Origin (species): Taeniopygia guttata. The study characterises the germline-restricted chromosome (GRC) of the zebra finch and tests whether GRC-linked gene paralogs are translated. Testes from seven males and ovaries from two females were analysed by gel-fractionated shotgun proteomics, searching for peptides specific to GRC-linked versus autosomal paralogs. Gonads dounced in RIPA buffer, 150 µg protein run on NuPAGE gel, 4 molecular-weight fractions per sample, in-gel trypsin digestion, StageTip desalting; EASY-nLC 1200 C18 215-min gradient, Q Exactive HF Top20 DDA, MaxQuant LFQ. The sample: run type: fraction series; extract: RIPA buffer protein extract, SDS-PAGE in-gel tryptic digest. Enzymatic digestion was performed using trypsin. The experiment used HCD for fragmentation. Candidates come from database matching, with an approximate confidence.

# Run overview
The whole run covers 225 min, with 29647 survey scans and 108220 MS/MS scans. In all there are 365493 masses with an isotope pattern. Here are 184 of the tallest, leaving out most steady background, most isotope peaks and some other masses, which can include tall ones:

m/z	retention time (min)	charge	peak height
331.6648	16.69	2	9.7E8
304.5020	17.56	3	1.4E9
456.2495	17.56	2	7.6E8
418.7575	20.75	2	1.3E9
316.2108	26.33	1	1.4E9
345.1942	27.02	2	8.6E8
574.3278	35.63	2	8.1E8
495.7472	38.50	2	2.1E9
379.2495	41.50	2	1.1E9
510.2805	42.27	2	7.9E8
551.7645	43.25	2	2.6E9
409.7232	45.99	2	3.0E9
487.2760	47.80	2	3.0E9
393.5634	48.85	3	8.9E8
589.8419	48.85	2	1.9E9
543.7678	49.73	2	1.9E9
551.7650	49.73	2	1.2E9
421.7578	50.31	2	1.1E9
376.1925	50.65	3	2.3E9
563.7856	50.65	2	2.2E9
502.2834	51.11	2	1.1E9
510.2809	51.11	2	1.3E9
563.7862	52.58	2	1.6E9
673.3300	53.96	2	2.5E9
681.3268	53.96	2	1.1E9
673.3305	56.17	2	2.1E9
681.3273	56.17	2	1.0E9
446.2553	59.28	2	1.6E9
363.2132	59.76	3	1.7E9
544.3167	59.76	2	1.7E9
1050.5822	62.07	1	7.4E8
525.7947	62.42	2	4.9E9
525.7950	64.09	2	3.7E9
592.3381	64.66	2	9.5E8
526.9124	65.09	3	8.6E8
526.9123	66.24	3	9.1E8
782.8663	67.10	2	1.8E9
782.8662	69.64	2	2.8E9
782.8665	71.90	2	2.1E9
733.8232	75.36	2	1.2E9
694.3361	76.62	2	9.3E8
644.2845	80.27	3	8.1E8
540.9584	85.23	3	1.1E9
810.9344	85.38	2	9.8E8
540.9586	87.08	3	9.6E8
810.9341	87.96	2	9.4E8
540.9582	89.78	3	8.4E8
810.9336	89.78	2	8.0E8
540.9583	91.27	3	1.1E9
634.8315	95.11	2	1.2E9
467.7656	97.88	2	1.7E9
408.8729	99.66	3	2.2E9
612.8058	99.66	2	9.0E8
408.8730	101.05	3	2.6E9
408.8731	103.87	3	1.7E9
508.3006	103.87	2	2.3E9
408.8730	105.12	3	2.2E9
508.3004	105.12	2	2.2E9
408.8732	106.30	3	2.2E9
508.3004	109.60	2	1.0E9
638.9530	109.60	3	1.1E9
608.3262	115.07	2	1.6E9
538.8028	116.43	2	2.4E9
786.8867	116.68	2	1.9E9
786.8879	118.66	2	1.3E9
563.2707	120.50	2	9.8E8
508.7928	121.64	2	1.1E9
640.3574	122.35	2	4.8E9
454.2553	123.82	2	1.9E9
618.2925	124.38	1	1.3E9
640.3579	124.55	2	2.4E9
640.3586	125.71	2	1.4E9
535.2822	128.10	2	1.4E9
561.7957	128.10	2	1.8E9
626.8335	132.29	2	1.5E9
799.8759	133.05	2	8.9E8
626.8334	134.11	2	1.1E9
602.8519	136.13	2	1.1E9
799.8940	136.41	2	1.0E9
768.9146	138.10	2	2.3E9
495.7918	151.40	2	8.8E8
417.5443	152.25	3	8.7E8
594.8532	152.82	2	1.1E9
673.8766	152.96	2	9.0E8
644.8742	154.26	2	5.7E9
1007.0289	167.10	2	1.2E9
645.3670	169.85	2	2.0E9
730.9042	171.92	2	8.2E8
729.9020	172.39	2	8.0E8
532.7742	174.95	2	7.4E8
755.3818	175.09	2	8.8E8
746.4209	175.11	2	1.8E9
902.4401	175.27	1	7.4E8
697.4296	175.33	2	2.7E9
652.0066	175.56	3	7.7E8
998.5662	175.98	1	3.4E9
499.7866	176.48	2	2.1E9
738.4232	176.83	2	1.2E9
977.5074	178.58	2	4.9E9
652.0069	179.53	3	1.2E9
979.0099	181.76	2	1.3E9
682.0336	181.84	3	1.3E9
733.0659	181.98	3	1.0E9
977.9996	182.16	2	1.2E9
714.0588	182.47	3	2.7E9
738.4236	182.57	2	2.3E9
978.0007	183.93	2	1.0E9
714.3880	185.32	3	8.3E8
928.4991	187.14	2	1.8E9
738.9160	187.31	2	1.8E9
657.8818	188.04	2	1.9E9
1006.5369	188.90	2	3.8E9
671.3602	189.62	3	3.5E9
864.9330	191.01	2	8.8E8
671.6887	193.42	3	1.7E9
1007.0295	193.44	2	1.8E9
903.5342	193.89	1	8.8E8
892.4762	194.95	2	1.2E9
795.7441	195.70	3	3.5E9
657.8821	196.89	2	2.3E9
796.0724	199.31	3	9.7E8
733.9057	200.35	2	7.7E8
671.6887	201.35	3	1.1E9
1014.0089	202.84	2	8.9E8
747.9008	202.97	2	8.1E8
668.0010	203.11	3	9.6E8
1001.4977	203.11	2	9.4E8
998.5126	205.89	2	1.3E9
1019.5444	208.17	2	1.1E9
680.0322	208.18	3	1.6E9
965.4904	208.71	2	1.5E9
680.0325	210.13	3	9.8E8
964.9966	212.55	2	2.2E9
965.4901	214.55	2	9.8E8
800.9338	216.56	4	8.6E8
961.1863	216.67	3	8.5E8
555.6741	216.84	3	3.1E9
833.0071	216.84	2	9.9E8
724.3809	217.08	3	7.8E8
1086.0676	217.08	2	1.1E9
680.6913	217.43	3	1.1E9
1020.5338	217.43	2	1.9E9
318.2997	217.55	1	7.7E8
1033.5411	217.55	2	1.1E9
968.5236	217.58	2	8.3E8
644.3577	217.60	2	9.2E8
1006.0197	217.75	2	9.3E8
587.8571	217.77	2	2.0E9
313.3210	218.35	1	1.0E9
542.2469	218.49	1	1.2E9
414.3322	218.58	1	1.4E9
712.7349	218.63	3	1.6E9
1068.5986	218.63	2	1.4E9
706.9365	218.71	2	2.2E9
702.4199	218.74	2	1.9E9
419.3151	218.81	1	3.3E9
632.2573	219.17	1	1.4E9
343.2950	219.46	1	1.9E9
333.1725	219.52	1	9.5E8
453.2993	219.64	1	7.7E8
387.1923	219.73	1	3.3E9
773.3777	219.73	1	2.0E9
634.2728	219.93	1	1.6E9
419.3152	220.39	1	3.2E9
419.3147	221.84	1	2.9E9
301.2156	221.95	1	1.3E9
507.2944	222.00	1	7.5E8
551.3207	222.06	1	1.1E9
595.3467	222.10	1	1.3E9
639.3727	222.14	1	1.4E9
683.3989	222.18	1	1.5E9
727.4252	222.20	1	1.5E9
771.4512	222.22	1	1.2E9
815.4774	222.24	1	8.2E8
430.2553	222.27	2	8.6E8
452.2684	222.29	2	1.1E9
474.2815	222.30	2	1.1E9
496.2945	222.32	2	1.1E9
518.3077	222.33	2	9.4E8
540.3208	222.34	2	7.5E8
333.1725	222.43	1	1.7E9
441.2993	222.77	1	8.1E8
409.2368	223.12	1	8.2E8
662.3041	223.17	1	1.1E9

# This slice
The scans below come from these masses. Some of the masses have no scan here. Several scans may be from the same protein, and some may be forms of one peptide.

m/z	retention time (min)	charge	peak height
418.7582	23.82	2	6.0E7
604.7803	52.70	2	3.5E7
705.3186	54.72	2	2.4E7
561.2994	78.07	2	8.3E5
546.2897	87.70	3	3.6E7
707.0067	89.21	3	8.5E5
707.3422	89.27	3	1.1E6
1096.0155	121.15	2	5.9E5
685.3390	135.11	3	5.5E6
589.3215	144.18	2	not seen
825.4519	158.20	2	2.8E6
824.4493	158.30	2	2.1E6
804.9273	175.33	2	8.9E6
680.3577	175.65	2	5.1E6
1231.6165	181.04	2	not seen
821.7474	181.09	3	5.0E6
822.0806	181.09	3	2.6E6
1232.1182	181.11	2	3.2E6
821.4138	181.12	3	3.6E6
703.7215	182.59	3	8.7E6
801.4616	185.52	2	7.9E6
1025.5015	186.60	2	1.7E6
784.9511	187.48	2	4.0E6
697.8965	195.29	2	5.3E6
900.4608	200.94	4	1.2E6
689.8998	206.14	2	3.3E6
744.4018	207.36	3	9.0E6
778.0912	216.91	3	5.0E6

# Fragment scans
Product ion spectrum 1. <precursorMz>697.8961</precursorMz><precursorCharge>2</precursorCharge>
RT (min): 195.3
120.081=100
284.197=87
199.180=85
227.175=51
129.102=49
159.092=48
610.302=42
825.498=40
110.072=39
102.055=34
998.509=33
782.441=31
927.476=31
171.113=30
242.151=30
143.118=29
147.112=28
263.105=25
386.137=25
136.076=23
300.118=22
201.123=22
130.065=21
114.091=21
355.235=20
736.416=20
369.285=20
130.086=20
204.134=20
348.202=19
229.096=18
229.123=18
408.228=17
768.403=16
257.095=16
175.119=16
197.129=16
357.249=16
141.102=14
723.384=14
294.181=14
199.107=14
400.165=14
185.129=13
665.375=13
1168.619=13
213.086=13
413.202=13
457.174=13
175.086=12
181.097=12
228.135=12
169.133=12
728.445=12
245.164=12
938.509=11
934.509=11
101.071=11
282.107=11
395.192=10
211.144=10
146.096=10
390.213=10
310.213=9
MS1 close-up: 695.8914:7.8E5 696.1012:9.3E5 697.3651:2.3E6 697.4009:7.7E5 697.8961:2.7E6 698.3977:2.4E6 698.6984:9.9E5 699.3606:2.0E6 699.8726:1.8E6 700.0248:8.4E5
Identified fragments:
102.055 y1-CH4SO
110.072 immonium H
120.081 immonium F
199.107 y2-CH4SO
199.180 a2
227.175 b2
242.151 internal GLA
263.105 y2
284.197 b3
348.202 internal PLH
355.235 internal LGLA
400.165 y3
610.302 y5
723.384 y6
927.476 y8
934.509 y9-CH4SO
998.509 y9
1168.619 y11
Top candidate: LLGLAGFLPLHPM(+15.99)
Posterior probability: 50%
Competing matches: LLGLAGFLPLHP(+15.99)M (prob. 50%)

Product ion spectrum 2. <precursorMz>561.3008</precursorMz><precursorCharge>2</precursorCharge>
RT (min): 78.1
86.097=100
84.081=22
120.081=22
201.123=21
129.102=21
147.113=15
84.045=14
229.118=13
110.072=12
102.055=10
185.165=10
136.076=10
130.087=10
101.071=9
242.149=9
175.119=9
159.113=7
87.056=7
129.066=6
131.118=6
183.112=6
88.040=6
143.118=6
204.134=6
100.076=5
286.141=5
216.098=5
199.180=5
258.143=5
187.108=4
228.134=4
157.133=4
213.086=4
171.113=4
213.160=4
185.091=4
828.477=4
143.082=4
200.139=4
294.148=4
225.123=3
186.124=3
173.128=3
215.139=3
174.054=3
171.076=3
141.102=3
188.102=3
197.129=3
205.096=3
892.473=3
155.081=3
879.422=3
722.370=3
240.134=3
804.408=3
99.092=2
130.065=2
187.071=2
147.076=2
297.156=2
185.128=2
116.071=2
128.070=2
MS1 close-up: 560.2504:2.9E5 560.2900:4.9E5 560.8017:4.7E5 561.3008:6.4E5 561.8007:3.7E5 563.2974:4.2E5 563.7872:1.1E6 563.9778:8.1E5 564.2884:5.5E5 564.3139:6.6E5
Identified fragments:
84.045 immonium E-H2O
84.081 immonium K-NH3
86.097 immonium L/I
88.040 immonium D
102.055 immonium E
129.102 y1-H2O
130.087 y1-NH3
147.113 y1
201.123 a2
229.118 b2
258.143 a3
286.141 b3
294.148 y2
722.370 y6
828.477 y8-CH4SO
892.473 y8
Top candidate: VEGLTDVIM(+15.99)K with an M+1 precursor
Posterior probability: 60%

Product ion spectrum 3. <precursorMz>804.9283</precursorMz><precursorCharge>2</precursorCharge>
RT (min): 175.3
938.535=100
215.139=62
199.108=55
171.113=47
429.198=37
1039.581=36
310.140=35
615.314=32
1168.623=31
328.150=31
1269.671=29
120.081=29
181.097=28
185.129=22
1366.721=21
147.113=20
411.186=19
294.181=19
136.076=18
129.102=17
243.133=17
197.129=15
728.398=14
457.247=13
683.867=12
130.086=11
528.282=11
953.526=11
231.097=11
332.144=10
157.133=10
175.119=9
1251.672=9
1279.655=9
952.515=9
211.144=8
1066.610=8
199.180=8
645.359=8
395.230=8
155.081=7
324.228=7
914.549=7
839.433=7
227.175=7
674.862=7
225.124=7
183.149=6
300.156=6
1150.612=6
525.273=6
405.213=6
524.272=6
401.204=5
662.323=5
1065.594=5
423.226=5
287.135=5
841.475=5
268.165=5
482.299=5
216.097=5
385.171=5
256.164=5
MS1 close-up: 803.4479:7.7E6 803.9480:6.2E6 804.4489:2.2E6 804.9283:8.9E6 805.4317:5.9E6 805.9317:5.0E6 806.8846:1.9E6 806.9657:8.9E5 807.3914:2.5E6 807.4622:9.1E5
Identified fragments:
120.081 immonium F
129.102 y1-H2O
130.086 y1-NH3
136.076 immonium Y
147.113 y1
171.113 internal PT-CO
181.097 internal PT-H2O
183.149 internal LP-CO
199.108 internal PT
199.180 internal LI-CO
211.144 internal LP
215.139 a2
225.124 b2-H2O
227.175 internal LI
231.097 internal TE
243.133 b2
294.181 y2
310.140 internal PTE-H2O
324.228 internal PLI
328.150 internal PTE
332.144 internal TET
423.226 b4-H2O
429.198 internal PTET
457.247 y3
482.299 internal PLISA
528.282 y4
615.314 y5
645.359 internal PLISAY
674.862 y12-H2O²⁺
683.867 y12²⁺
728.398 y6
841.475 y7
938.535 y8
1039.581 y9
1150.612 y10-H2O
1168.623 y10
1251.672 y11-H2O
1269.671 y11
1366.721 y12
Top candidate: ELPTETPLISAYFK
Posterior probability: 99%

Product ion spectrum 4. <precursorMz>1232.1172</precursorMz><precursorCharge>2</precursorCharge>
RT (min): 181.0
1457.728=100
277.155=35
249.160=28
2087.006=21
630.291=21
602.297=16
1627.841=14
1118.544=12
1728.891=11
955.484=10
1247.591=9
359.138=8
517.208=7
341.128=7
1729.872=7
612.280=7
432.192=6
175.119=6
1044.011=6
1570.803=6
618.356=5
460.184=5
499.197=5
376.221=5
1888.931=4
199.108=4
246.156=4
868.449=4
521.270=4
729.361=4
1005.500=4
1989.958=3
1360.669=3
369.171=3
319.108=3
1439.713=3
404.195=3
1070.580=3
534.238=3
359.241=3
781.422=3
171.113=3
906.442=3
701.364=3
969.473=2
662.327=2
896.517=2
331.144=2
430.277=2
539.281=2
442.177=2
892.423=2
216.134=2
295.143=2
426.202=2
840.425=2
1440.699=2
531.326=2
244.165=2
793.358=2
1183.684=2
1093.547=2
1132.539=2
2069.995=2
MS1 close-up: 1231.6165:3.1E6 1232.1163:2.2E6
Identified fragments:
171.113 internal GL
175.119 y1
199.108 internal PT
246.156 y2
249.160 a2
277.155 b2
319.108 internal C(+57.02)TG
341.128 internal PTC(+57.02)-H2O
359.138 internal PTC(+57.02)
359.241 y3
376.221 b3
430.277 y4
432.192 internal C(+57.02)TGL
460.184 internal PTC(+57.02)T
517.208 internal PTC(+57.02)TG
531.326 y5
618.356 y6
630.291 internal PTC(+57.02)TGL
729.361 y13²⁺
781.422 y7
868.449 y8
892.423 b8
955.484 y9
1005.500 b9
1044.011 y19²⁺
1093.547 y20²⁺
1118.544 y10
1247.591 y11
1360.669 y12
1439.713 y13-H2O
1440.699 y13-NH3
1457.728 y13
1570.803 y14
1627.841 y15
1728.891 y16
1888.931 y17
1989.958 y18
2069.995 y19-NH3
2087.006 y19
Top candidate: YIVPTC(+57.02)TGLPLEYSSYSTALAR with an M+1 precursor
Posterior probability: 99%

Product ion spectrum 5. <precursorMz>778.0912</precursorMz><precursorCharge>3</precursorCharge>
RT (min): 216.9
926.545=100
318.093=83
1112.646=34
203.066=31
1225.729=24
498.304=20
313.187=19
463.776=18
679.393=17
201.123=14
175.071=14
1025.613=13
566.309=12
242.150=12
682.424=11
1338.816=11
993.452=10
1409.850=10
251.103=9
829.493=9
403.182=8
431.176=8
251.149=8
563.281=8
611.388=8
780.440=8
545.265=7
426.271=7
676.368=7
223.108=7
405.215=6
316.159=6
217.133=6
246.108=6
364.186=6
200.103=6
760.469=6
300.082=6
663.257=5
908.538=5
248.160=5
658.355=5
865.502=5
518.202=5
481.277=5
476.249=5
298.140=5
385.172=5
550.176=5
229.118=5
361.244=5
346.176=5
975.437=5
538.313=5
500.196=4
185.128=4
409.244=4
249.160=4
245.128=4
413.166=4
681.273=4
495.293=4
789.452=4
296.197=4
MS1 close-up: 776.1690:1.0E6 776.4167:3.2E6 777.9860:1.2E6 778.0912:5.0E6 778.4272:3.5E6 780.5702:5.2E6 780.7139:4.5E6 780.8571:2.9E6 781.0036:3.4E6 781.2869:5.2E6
Identified fragments:
175.071 a2
185.128 internal AL
200.103 internal QA
201.123 internal LS
203.066 b2
217.133 internal PF-CO
223.108 internal SY-CO
229.118 internal DL
242.150 internal LQ
245.128 internal PF
248.160 y2
251.103 internal SY
251.149 internal LH
300.082 b3-H2O
313.187 internal LQA
318.093 b3
346.176 internal LSY-H2O
361.244 y3
364.186 internal LSY
403.182 a4
405.215 internal YLQ
413.166 b4-H2O
426.271 internal LQAL
431.176 b4
463.776 y8²⁺
476.249 internal YLQA
481.277 y4-NH3
498.304 y4
500.196 b5-H2O
566.309 internal PFALH
611.388 y5
663.257 b6-H2O
679.393 internal PFALHL
681.273 b6
682.424 y6
829.493 y7
908.538 y8-H2O
926.545 y8
975.437 b9-H2O
993.452 b9
1025.613 y9
1112.646 y10
1225.729 y11
1338.816 y12
1409.850 y13
Top candidate: SDDLSYLQALLSVPFALHLTK with an M+1 precursor
Posterior probability: 99%

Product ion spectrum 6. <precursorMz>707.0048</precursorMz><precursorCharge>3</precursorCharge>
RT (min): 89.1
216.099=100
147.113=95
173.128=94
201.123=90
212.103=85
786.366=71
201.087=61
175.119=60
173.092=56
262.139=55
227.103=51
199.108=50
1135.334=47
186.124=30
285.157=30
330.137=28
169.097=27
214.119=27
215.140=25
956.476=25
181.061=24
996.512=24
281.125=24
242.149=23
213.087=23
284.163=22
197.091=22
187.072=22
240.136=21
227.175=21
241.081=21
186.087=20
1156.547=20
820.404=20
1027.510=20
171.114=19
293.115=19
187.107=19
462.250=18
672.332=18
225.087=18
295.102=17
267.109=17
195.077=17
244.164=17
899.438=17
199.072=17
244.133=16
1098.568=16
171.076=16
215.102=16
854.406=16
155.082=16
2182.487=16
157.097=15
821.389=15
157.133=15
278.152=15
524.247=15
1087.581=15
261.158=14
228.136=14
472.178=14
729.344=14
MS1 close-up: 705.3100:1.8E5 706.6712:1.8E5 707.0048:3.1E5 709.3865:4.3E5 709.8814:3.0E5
Identified fragments:
175.119 y1
199.072 b2-NH3
214.119 internal GGV
216.099 b2
228.136 internal GIG
242.149 internal AGI
285.157 internal GIGG
330.137 b3
672.332 y5
729.344 y6
786.366 y7
899.438 y8
956.476 y9
1027.510 y10
1156.547 y11
Top candidate: SQNVYELQEAGIGGVC(+57.02)HTR with an M+1 precursor
Posterior probability: 95%

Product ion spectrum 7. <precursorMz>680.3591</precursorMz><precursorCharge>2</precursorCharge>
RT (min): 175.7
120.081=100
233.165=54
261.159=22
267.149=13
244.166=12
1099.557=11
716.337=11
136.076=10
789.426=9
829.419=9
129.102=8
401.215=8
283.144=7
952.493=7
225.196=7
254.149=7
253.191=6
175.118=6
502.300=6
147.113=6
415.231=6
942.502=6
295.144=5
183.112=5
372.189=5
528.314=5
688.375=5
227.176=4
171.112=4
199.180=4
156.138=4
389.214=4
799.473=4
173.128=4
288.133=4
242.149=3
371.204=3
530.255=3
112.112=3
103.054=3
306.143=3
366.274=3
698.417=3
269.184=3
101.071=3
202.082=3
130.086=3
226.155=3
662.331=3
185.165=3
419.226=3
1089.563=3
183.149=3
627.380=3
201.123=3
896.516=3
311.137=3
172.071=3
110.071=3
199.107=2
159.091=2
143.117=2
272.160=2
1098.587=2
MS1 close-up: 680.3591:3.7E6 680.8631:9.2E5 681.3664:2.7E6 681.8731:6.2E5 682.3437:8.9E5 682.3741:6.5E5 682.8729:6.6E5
Identified fragments:
101.071 immonium Q
120.081 immonium F
129.102 y1-H2O
130.086 y1-NH3
136.076 immonium Y
147.113 y1
159.091 immonium W
233.165 a2
242.149 internal LQ
261.159 b2
283.144 internal FY-CO
288.133 internal TW
311.137 internal FY
371.204 y3-H2O
372.189 y3-NH3
389.214 y3
401.215 internal TWL
502.300 y4
688.375 y5
789.426 y6
952.493 y7
1099.557 b8
Top candidate: FIFYTWLQNK
Posterior probability: 99%

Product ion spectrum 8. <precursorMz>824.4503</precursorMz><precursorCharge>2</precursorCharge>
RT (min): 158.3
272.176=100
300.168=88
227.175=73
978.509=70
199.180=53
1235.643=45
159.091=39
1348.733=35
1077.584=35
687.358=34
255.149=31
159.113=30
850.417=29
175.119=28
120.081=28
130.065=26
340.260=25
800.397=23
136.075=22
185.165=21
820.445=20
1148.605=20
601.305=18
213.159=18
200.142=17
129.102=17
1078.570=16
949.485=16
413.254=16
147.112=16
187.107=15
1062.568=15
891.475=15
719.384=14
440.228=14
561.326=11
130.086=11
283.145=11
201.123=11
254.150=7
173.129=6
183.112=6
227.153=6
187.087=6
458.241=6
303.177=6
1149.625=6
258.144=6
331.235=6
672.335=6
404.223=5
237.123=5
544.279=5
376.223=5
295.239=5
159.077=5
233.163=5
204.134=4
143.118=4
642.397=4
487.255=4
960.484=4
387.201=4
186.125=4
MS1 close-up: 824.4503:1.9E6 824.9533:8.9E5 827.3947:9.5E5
Identified fragments:
129.102 y1-H2O
130.086 y1-NH3
147.112 y1
159.077 internal SA
159.091 immonium W
159.113 internal VS-CO
173.129 internal LS-CO
183.112 internal LS-H2O
187.107 internal VS
199.180 internal LL-CO
201.123 internal LS
227.175 internal LL
258.144 internal SAV
272.176 a2
300.168 b2
331.235 y3
413.254 b3
561.326 y5
719.384 y7
820.445 y8
891.475 y9
960.484 y10-H2O
978.509 y10
1077.584 y11
1148.605 y12
1235.643 y13
1348.733 y14
Top candidate: WLLSAVSATGTTEALK
Posterior probability: 99%

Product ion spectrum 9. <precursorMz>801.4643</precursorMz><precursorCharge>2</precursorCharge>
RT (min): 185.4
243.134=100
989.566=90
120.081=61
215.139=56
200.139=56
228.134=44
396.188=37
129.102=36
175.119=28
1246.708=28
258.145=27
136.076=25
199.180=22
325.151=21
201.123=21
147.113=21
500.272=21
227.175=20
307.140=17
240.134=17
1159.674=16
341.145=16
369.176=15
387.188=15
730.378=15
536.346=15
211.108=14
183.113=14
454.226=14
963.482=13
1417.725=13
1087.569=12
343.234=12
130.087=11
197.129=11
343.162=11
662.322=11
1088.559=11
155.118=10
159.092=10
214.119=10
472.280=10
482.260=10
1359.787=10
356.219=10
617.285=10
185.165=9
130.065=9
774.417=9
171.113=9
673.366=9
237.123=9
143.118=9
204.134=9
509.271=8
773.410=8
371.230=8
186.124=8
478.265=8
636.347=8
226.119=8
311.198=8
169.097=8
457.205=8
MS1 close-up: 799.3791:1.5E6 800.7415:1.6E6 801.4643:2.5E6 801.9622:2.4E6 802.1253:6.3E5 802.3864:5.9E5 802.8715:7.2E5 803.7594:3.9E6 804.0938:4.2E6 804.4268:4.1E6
Identified fragments:
129.102 y1-H2O
130.087 y1-NH3
136.076 immonium Y
147.113 y1
215.139 a2
240.134 internal ISG-H2O
243.134 b2
258.145 internal ISG
341.145 internal PEN
356.219 b3
371.230 internal ISGL
387.188 internal EISG
472.280 a5
482.260 b5-H2O
500.272 b5
536.346 y4
730.378 internal PENIYL
989.566 y8
1159.674 y10
1246.708 y11
1359.787 y12
Top candidate: LEISGLPENIYLLK
Posterior probability: 99%

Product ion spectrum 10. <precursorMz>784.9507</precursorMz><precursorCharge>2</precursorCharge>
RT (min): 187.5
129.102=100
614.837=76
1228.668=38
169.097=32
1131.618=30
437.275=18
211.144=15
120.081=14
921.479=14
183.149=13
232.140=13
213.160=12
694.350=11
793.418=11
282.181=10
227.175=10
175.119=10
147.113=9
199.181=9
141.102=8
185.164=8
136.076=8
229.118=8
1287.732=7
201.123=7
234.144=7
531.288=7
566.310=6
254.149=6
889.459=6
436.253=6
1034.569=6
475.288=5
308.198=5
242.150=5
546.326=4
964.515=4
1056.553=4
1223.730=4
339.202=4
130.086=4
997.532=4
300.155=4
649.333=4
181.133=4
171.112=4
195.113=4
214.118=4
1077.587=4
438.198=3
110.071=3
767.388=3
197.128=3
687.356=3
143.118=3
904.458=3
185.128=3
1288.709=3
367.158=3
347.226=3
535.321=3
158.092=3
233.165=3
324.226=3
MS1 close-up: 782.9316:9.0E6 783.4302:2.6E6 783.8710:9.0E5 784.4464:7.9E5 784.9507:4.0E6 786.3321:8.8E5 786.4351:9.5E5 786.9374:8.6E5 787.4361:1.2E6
Identified fragments:
129.102 y1-H2O
130.086 y1-NH3
141.102 a2
147.113 y1
169.097 b2
282.181 b3
649.333 y6
964.515 y9
1077.587 y10
1223.730 y12-CH4SO
1287.732 y12
Top candidate: PALPLITTIANVAM(+15.99)K
Posterior probability: 55%

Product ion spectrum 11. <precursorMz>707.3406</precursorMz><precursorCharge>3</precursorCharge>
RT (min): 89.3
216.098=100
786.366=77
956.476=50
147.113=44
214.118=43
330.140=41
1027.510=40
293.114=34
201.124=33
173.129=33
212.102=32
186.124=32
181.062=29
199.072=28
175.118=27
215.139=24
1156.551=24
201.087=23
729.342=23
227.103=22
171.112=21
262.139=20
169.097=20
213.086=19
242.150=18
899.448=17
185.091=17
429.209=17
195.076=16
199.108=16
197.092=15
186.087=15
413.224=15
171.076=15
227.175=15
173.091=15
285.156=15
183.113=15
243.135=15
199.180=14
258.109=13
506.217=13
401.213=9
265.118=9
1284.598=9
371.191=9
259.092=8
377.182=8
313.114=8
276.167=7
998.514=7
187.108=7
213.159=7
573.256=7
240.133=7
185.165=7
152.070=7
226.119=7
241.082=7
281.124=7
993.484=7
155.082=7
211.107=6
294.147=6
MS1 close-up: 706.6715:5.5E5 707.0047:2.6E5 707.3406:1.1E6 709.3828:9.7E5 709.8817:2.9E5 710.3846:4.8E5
Identified fragments:
175.118 y1
199.072 b2-NH3
214.118 internal GGV
216.098 b2
242.150 internal AGI
258.109 internal EAG
276.167 y2
285.156 internal GIGG
313.114 b3-NH3
330.140 b3
371.191 internal ELQ
377.182 internal NVY
401.213 a4
413.224 y3
429.209 b4
573.256 y4
729.342 y6
786.366 y7
899.448 y8
956.476 y9
1027.510 y10
1156.551 y11
1284.598 y12
Top candidate: SQNVYELQEAGIGGVC(+57.02)HTR with an M+2 precursor
Posterior probability: 99%

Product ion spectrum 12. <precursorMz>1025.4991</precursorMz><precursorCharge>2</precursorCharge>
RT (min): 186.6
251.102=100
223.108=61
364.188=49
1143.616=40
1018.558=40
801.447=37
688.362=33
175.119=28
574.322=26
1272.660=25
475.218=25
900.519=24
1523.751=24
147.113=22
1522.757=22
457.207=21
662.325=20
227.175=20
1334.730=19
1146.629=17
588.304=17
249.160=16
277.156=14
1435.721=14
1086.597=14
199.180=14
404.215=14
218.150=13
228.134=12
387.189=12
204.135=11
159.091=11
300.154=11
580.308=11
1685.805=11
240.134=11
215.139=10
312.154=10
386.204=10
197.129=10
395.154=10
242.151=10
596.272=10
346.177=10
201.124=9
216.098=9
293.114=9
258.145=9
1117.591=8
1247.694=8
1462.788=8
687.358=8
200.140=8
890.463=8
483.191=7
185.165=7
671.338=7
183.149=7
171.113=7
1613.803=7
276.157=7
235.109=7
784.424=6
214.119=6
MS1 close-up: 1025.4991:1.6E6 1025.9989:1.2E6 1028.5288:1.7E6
Identified fragments:
147.113 y1
159.091 immonium W
171.113 internal GL
200.140 internal LN-CO
223.108 a2
228.134 internal LN
242.151 internal LQ
249.160 internal YL-CO
251.102 b2
258.145 y2-H2O
276.157 y2
277.156 internal YL
293.114 internal YE
346.177 b3-H2O
364.188 b3
386.204 y3-H2O
387.189 y3-NH3
404.215 y3
574.322 y5
596.272 b5-H2O
671.338 y6-NH3
688.362 y6
784.424 y7-NH3
801.447 y7
900.519 y8
1086.597 y9
1143.616 y10
1272.660 y11
1435.721 y12
1522.757 y13
1523.751 y13 isotope
1685.805 y14
Top candidate: SYLYSYEGWVLNGLQEK with an M+1 precursor
Posterior probability: 99%

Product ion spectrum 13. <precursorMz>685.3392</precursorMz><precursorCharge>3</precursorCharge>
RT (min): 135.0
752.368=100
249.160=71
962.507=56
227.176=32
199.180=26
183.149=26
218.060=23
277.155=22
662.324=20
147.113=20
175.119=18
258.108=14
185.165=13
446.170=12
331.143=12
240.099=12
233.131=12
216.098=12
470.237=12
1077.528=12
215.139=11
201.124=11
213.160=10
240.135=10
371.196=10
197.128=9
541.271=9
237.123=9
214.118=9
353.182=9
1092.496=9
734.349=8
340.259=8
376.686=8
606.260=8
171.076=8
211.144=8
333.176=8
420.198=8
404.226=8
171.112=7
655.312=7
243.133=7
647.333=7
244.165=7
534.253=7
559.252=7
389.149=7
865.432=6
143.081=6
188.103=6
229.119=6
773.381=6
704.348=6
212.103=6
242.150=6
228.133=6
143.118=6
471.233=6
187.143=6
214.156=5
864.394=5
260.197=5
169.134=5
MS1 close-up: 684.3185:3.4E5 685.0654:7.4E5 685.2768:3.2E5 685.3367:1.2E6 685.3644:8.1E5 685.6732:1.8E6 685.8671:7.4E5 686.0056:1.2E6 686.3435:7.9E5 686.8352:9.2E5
Identified fragments:
143.118 internal LG-CO
147.113 y1
171.112 internal LG
183.149 internal PL-CO
201.124 internal LD-CO
211.144 internal PL
212.103 internal PN
214.156 internal QL-CO
215.139 internal LE-CO
218.060 internal GC(+57.02)
229.119 internal LD
240.099 internal EQ-H2O
242.150 internal QL
243.133 internal LE
249.160 a2
258.108 internal EQ
277.155 b2
331.143 internal LGC(+57.02)
333.176 y3
376.686 y7²⁺
389.149 internal C(+57.02)LD
420.198 internal PNAH
446.170 internal GC(+57.02)LD
470.237 y4
534.253 b4
541.271 y5
606.260 internal PNAHGE
647.333 b5
655.312 y6
704.348 b6
734.349 y7-H2O
752.368 y7
864.394 b7
962.507 y9
1077.528 y10
1092.496 b9
Top candidate: YLEQLGC(+57.02)LDPLPNAHGEK
Posterior probability: 99%

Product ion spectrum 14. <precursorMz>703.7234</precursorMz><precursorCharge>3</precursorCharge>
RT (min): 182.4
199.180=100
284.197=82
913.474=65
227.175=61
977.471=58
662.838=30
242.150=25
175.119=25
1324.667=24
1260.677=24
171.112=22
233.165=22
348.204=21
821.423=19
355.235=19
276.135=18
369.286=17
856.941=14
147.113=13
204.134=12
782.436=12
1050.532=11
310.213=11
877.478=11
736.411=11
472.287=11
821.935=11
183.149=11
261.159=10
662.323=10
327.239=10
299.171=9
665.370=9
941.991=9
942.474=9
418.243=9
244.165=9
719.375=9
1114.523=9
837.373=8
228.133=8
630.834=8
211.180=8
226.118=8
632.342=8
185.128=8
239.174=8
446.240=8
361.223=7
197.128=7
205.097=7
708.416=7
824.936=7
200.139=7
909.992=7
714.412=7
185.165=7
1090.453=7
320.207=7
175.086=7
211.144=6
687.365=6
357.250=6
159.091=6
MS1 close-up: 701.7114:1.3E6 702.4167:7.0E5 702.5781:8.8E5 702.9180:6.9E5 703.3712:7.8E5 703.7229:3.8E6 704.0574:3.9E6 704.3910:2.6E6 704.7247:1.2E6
Identified fragments:
171.112 internal LG
175.119 y1
183.149 internal LP-CO
185.128 internal LA
199.180 a2
205.097 internal GF
211.144 internal LP
227.175 b2
233.165 internal FL-CO
242.150 internal GLA
261.159 internal FL
276.135 internal AGF
284.197 b3
299.171 internal GLAG
348.204 internal PLH
355.235 internal LGLA
630.834 y12-CH4SO²⁺
662.838 y12²⁺
719.375 y13²⁺
821.423 y15²⁺
856.941 y16²⁺
909.992 y18-CH4SO²⁺
913.474 y9-CH4SO
941.991 y18²⁺
977.471 y9
1050.532 y10-CH4SO
1114.523 y10
1324.667 y12
Top candidate: LLGLAGFLPLHPM(+15.99)TVTGAER
Posterior probability: 99%

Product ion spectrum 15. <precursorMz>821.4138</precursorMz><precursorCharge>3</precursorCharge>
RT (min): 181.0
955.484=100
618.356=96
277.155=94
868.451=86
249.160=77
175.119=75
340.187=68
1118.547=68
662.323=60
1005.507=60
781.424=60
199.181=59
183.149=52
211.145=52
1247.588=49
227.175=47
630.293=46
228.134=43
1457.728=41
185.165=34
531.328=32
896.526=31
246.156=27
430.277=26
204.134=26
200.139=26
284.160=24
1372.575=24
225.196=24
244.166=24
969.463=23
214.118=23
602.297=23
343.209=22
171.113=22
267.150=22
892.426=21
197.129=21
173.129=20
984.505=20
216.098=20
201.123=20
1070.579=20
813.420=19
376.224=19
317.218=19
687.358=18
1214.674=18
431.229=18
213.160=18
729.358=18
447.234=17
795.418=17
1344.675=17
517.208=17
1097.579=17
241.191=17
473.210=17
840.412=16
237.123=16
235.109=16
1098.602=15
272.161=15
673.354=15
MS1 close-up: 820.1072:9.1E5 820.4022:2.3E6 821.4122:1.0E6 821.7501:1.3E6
Identified fragments:
171.113 internal GL
175.119 y1
183.149 internal LP-CO
185.165 internal IV-CO
197.129 internal VP
211.145 internal LP
213.160 internal IV
246.156 y2
249.160 a2
272.161 internal TGL
277.155 b2
340.187 internal PLE
376.224 b3
430.277 y4
517.208 internal PTC(+57.02)TG
531.328 y5
618.356 y6
630.293 internal PTC(+57.02)TGL
781.424 y7
868.451 y8
892.426 b8
955.484 y9
1005.507 b9
1118.547 y10
1247.588 y11
1344.675 b12
1457.728 y13
Top candidate: YIVPTC(+57.02)TGLPLEYSSYSTALAR
Posterior probability: 99%

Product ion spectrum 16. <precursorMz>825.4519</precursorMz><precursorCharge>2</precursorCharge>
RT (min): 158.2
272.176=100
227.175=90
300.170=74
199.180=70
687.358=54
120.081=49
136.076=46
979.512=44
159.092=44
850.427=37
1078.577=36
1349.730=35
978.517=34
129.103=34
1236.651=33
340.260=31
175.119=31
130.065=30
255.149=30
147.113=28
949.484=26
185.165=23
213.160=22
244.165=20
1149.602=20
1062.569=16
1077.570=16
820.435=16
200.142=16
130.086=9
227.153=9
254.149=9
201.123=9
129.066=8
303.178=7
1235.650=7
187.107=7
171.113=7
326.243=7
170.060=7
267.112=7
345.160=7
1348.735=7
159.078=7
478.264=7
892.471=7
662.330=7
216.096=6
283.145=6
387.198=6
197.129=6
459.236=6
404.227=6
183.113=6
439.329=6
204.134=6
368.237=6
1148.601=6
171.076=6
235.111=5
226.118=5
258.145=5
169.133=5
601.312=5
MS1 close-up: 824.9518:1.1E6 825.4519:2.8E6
Identified fragments:
129.103 y1-H2O
130.086 y1-NH3
147.113 y1
159.092 immonium W
258.145 internal SAV
272.176 a2
300.170 b2
820.435 y8
978.517 y10
979.512 y10 isotope
1077.570 y11
1078.577 y11 isotope
1148.601 y12
1149.602 y12 isotope
1235.650 y13
1236.651 y13 isotope
1348.735 y14
1349.730 y14 isotope
Top candidate: WLLSAVSATGTTEALK with an M+2 precursor
Posterior probability: 90%

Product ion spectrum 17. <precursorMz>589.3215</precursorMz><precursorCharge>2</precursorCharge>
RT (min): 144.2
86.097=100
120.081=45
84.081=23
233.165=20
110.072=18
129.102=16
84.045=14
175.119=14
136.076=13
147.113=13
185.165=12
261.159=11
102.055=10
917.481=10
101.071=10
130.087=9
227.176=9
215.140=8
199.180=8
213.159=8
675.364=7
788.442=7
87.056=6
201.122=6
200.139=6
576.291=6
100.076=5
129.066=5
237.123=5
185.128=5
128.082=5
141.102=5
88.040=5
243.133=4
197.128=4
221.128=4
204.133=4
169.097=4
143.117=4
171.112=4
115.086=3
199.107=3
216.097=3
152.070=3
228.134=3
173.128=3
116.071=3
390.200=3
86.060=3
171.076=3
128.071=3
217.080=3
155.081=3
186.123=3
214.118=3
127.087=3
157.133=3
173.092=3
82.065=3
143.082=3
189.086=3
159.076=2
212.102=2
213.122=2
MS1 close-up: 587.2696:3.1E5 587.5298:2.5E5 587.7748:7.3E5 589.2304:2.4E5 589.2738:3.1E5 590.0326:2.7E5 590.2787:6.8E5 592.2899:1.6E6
Identified fragments:
84.045 immonium E-H2O
86.097 immonium L/I
101.071 immonium Q
102.055 immonium E
120.081 immonium F
175.119 y1
185.165 internal LV-CO
200.139 internal VQ-CO
213.159 internal LV
215.140 internal LE-CO
228.134 internal VQ
233.165 a2
243.133 internal LE
261.159 b2
390.200 b3
576.291 y4
675.364 y5
788.442 y6
917.481 y7
Top candidate: FLELVQLC(+57.02)R
Posterior probability: 98%

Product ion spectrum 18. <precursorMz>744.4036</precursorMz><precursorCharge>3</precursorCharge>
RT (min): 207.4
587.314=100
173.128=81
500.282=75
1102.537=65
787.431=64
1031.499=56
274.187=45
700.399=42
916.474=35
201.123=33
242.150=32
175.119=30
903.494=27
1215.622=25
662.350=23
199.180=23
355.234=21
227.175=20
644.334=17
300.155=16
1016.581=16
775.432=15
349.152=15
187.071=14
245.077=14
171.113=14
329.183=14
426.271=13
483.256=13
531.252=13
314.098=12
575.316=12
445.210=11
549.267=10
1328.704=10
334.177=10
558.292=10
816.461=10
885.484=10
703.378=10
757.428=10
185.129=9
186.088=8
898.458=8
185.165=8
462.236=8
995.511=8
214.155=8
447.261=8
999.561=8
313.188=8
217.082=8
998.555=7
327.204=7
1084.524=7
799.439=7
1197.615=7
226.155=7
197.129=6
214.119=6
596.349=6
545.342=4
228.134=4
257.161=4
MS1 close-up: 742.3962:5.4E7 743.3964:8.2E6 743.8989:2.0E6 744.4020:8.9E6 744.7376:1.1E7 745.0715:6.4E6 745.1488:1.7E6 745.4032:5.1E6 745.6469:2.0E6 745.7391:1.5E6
Identified fragments:
173.128 a2
175.119 y1
185.129 internal LA
186.088 internal QG
187.071 internal AD
199.180 internal LI-CO
201.123 b2
214.155 internal IQ-CO
217.082 internal ES
227.175 internal LI
228.134 internal VQ
242.150 internal IQ
245.077 internal DE
257.161 y2-NH3
274.187 y2
300.155 internal LAD
329.183 b3
334.177 internal GYL
349.152 internal QGY
355.234 internal LIQ
426.271 internal QILA
447.261 internal GYLI
462.236 internal QGYL
483.256 y4-NH3
500.282 y4
531.252 b5-H2O
549.267 b5
587.314 y5
644.334 b6-H2O
662.350 b6
700.399 y6
757.428 b7-H2O
775.432 b7
787.431 y7
885.484 b8-H2O
898.458 y8-H2O
903.494 b8
916.474 y8
1016.581 b9
1031.499 y9
1084.524 y10-H2O
1102.537 y10
1197.615 y11-H2O
1215.622 y11
1328.704 y12
Top candidate: TVQGYLIQILADESLSPEVR
Posterior probability: 99%

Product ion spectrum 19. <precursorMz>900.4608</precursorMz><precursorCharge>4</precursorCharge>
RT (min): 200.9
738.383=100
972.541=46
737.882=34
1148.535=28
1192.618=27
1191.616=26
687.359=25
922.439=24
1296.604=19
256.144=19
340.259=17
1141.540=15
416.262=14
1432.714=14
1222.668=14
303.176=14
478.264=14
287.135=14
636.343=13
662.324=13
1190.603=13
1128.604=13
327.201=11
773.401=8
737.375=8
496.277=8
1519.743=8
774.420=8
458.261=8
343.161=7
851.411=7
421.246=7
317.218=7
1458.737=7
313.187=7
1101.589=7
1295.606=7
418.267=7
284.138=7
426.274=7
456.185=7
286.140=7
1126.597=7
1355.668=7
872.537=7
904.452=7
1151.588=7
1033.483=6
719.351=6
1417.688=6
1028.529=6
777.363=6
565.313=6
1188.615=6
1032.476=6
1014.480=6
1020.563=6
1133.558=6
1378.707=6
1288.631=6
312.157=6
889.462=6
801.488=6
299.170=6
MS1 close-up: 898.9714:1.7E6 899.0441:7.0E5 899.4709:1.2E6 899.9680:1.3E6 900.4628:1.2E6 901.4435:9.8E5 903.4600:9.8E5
Identified fragments:
478.264 y10-NH3²⁺
972.541 y10
1014.480 b10-H2O
1032.476 b10
1033.483 b10 isotope
1101.589 y11
1188.615 y12
1432.714 y14
1519.743 y15
Top candidate: QSDSGTLITEVVSQQVYQISPFSEPTGVAVTEAK with an M+3 precursor
Posterior probability: 55%

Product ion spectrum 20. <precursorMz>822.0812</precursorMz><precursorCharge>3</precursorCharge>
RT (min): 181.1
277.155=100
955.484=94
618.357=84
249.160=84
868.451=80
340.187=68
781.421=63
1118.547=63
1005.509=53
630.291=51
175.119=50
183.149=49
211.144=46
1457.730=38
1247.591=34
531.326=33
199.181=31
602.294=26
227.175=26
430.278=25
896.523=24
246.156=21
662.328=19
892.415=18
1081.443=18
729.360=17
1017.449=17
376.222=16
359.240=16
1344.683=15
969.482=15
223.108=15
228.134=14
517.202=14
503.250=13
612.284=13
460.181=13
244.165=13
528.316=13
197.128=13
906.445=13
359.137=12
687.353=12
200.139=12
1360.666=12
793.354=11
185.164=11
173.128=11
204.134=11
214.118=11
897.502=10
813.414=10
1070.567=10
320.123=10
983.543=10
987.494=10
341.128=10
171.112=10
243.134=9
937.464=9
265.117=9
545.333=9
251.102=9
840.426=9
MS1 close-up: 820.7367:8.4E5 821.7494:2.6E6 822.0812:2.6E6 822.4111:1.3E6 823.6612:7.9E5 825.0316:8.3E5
Identified fragments:
171.112 internal GL
175.119 y1
183.149 internal LP-CO
197.128 internal VP
211.144 internal LP
223.108 internal YS-CO
243.134 internal LE
246.156 y2
249.160 a2
251.102 internal YS
277.155 b2
340.187 internal PLE
341.128 internal PTC(+57.02)-H2O
359.137 internal PTC(+57.02)
359.240 y3
376.222 b3
430.278 y4
503.250 internal PLEY
531.326 y5
618.357 y6
630.291 internal PTC(+57.02)TGL
729.360 y13²⁺
781.421 y7
868.451 y8
892.415 b8
955.484 y9
987.494 b9-H2O
1005.509 b9
1118.547 y10
1247.591 y11
1344.683 b12
1360.666 y12
1457.730 y13
Top candidate: YIVPTC(+57.02)TGLPLEYSSYSTALAR with an M+2 precursor
Posterior probability: 99%

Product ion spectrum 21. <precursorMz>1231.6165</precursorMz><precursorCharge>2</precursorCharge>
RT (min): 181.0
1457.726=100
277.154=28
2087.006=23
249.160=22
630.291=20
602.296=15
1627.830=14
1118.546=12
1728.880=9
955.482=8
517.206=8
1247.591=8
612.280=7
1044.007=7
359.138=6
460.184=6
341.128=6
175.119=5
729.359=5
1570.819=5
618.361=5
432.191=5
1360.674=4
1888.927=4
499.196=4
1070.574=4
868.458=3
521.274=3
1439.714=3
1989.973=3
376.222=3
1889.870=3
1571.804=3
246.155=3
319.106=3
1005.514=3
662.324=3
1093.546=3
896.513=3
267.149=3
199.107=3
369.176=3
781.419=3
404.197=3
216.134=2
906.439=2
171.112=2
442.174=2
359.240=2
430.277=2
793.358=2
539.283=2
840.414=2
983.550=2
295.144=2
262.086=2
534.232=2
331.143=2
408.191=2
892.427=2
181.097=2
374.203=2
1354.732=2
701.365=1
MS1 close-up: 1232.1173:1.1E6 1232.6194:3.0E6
The same neutral mass as scan 15, at another charge and at about the same time. The peaks in common include scan 15's y4, y6, y7, y8, y9, y10, y11 and y13.
Identified fragments:
171.112 internal GL
175.119 y1
181.097 internal PT-H2O
199.107 internal PT
246.155 y2
249.160 a2
262.086 internal TC(+57.02)
277.154 b2
319.106 internal C(+57.02)TG
341.128 internal PTC(+57.02)-H2O
359.138 internal PTC(+57.02)
359.240 y3
376.222 b3
430.277 y4
432.191 internal C(+57.02)TGL
460.184 internal PTC(+57.02)T
517.206 internal PTC(+57.02)TG
618.361 y6
630.291 internal PTC(+57.02)TGL
729.359 y13²⁺
781.419 y7
868.458 y8
892.427 b8
955.482 y9
1005.514 b9
1044.007 y19²⁺
1093.546 y20²⁺
1118.546 y10
1247.591 y11
1360.674 y12
1439.714 y13-H2O
1457.726 y13
1570.819 y14
1627.830 y15
1728.880 y16
1888.927 y17
1989.973 y18
2087.006 y19
Top candidate: YIVPTC(+57.02)TGLPLEYSSYSTALAR
Posterior probability: 99%

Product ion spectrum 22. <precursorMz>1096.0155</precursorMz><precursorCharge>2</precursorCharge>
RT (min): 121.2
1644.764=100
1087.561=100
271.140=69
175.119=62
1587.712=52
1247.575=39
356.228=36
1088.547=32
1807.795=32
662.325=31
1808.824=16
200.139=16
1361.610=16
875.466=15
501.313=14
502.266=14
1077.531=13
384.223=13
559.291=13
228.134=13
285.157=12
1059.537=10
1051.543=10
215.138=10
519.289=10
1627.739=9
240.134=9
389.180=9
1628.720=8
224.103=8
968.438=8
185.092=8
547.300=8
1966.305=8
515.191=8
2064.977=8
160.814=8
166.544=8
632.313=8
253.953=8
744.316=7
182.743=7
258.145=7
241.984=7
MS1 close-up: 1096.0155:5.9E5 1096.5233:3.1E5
Identified fragments:
175.119 y1
200.139 internal NI-CO
228.134 internal NI
271.140 b3
285.157 internal GNI
356.228 a4
384.223 b4
501.313 y4
875.466 y7
1087.561 y9
1247.575 y10
1361.610 y11
1587.712 y13
1627.739 y14-NH3
1644.764 y14
1807.795 y15
Top candidate: VGNIYGPENC(+57.02)PDTC(+57.02)INIVR
Posterior probability: 99%

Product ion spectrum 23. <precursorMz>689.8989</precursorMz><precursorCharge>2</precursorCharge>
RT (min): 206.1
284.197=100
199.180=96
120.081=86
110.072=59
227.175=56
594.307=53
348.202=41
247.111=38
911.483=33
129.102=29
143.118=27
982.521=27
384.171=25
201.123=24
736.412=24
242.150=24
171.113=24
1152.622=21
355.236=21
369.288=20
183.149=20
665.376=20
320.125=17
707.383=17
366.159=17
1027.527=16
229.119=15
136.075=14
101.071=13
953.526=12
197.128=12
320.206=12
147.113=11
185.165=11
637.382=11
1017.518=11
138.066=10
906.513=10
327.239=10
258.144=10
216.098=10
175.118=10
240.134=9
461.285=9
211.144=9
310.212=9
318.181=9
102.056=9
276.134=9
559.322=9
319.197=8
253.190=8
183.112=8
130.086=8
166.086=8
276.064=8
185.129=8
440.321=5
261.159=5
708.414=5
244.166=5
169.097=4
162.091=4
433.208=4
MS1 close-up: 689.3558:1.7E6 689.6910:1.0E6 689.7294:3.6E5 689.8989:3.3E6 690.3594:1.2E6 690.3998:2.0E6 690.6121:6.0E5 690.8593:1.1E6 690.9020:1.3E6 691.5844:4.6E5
Compared with scan 14, the neutral mass is about 730.37 Da lighter. Shared peaks include scan 14's b2 and b3. Shifted by that mass: scan 14's y9 to 247.111 (y2 here), y12 to 594.307 (y5 here).
Identified fragments:
110.072 immonium H
120.081 immonium F
143.118 internal LG-CO
171.113 internal LG
183.149 internal LP-CO
185.129 internal LA
199.180 a2
211.144 internal LP
227.175 b2
242.150 internal GLA
247.111 y2
261.159 internal FL
276.134 internal AGF
284.197 b3
318.181 internal GFL
348.202 internal PLH
355.236 internal LGLA
366.159 y3-H2O
384.171 y3
461.285 internal LPLH
594.307 y5
707.383 y6
911.483 y8
982.521 y9
1152.622 y11
Top candidate: LLGLAGFLPLHPM
Posterior probability: 99%

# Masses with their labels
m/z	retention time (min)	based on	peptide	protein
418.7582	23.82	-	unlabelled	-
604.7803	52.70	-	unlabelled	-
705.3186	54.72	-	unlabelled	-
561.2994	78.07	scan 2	VEGLTDVIM(+15.99)K with an M+1 precursor (uncertain)	VIT2, if the peptide is right
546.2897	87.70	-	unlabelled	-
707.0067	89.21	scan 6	SQNVYELQEAGIGGVC(+57.02)HTR with an M+1 precursor	VIT2
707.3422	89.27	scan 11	SQNVYELQEAGIGGVC(+57.02)HTR with an M+2 precursor	VIT2
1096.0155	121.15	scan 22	VGNIYGPENC(+57.02)PDTC(+57.02)INIVR	VIT2
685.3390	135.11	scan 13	YLEQLGC(+57.02)LDPLPNAHGEK	MRPS16
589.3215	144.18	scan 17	FLELVQLC(+57.02)R	VIT2
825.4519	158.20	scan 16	WLLSAVSATGTTEALK with an M+2 precursor	VIT2
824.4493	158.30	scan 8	WLLSAVSATGTTEALK	VIT2
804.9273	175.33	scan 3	ELPTETPLISAYFK	VIT2
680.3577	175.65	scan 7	FIFYTWLQNK	NDC1
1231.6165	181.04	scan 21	YIVPTC(+57.02)TGLPLEYSSYSTALAR	VIT2
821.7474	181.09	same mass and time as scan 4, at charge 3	YIVPTC(+57.02)TGLPLEYSSYSTALAR with an M+1 precursor	VIT2
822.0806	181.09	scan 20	YIVPTC(+57.02)TGLPLEYSSYSTALAR with an M+2 precursor	VIT2
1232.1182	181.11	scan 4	YIVPTC(+57.02)TGLPLEYSSYSTALAR with an M+1 precursor	VIT2
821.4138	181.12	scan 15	YIVPTC(+57.02)TGLPLEYSSYSTALAR	VIT2
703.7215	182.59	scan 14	LLGLAGFLPLHPM(+15.99)TVTGAER	MRPS16
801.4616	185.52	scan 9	LEISGLPENIYLLK	VIT2
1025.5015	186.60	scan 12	SYLYSYEGWVLNGLQEK with an M+1 precursor	VIT2
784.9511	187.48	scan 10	PALPLITTIANVAM(+15.99)K (uncertain)	VIT2, if the peptide is right
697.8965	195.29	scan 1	LLGLAGFLPLHPM(+15.99) (site uncertain)	MRPS16
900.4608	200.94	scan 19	QSDSGTLITEVVSQQVYQISPFSEPTGVAVTEAK with an M+3 precursor (uncertain)	VIT2, if the peptide is right
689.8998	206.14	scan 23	LLGLAGFLPLHPM	MRPS16
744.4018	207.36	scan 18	TVQGYLIQILADESLSPEVR	VIT2
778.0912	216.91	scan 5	SDDLSYLQALLSVPFALHLTK with an M+1 precursor	VIT2

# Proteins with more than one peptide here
- Scans 1, 13, 14 and 23: 3 peptides of Small ribosomal subunit protein bS16m (MRPS16, A0A674GNU3). These scans cover residues 46-63 and 89-108 of its 142 residues.
- Scans 3, 4, 5, 6, 8, 9, 11, 12, 15, 16, 17, 18, 20, 21 and 22: 10 peptides of Uncharacterized protein (VIT2, H0Z847). These scans cover residues 29-45, 58-71, 116-134, 147-165, 333-341, 364-379, 387-407, 532-551, 719-732 and 791-812 of its 1919 residues. Scans 2, 10 and 19 may belong here too.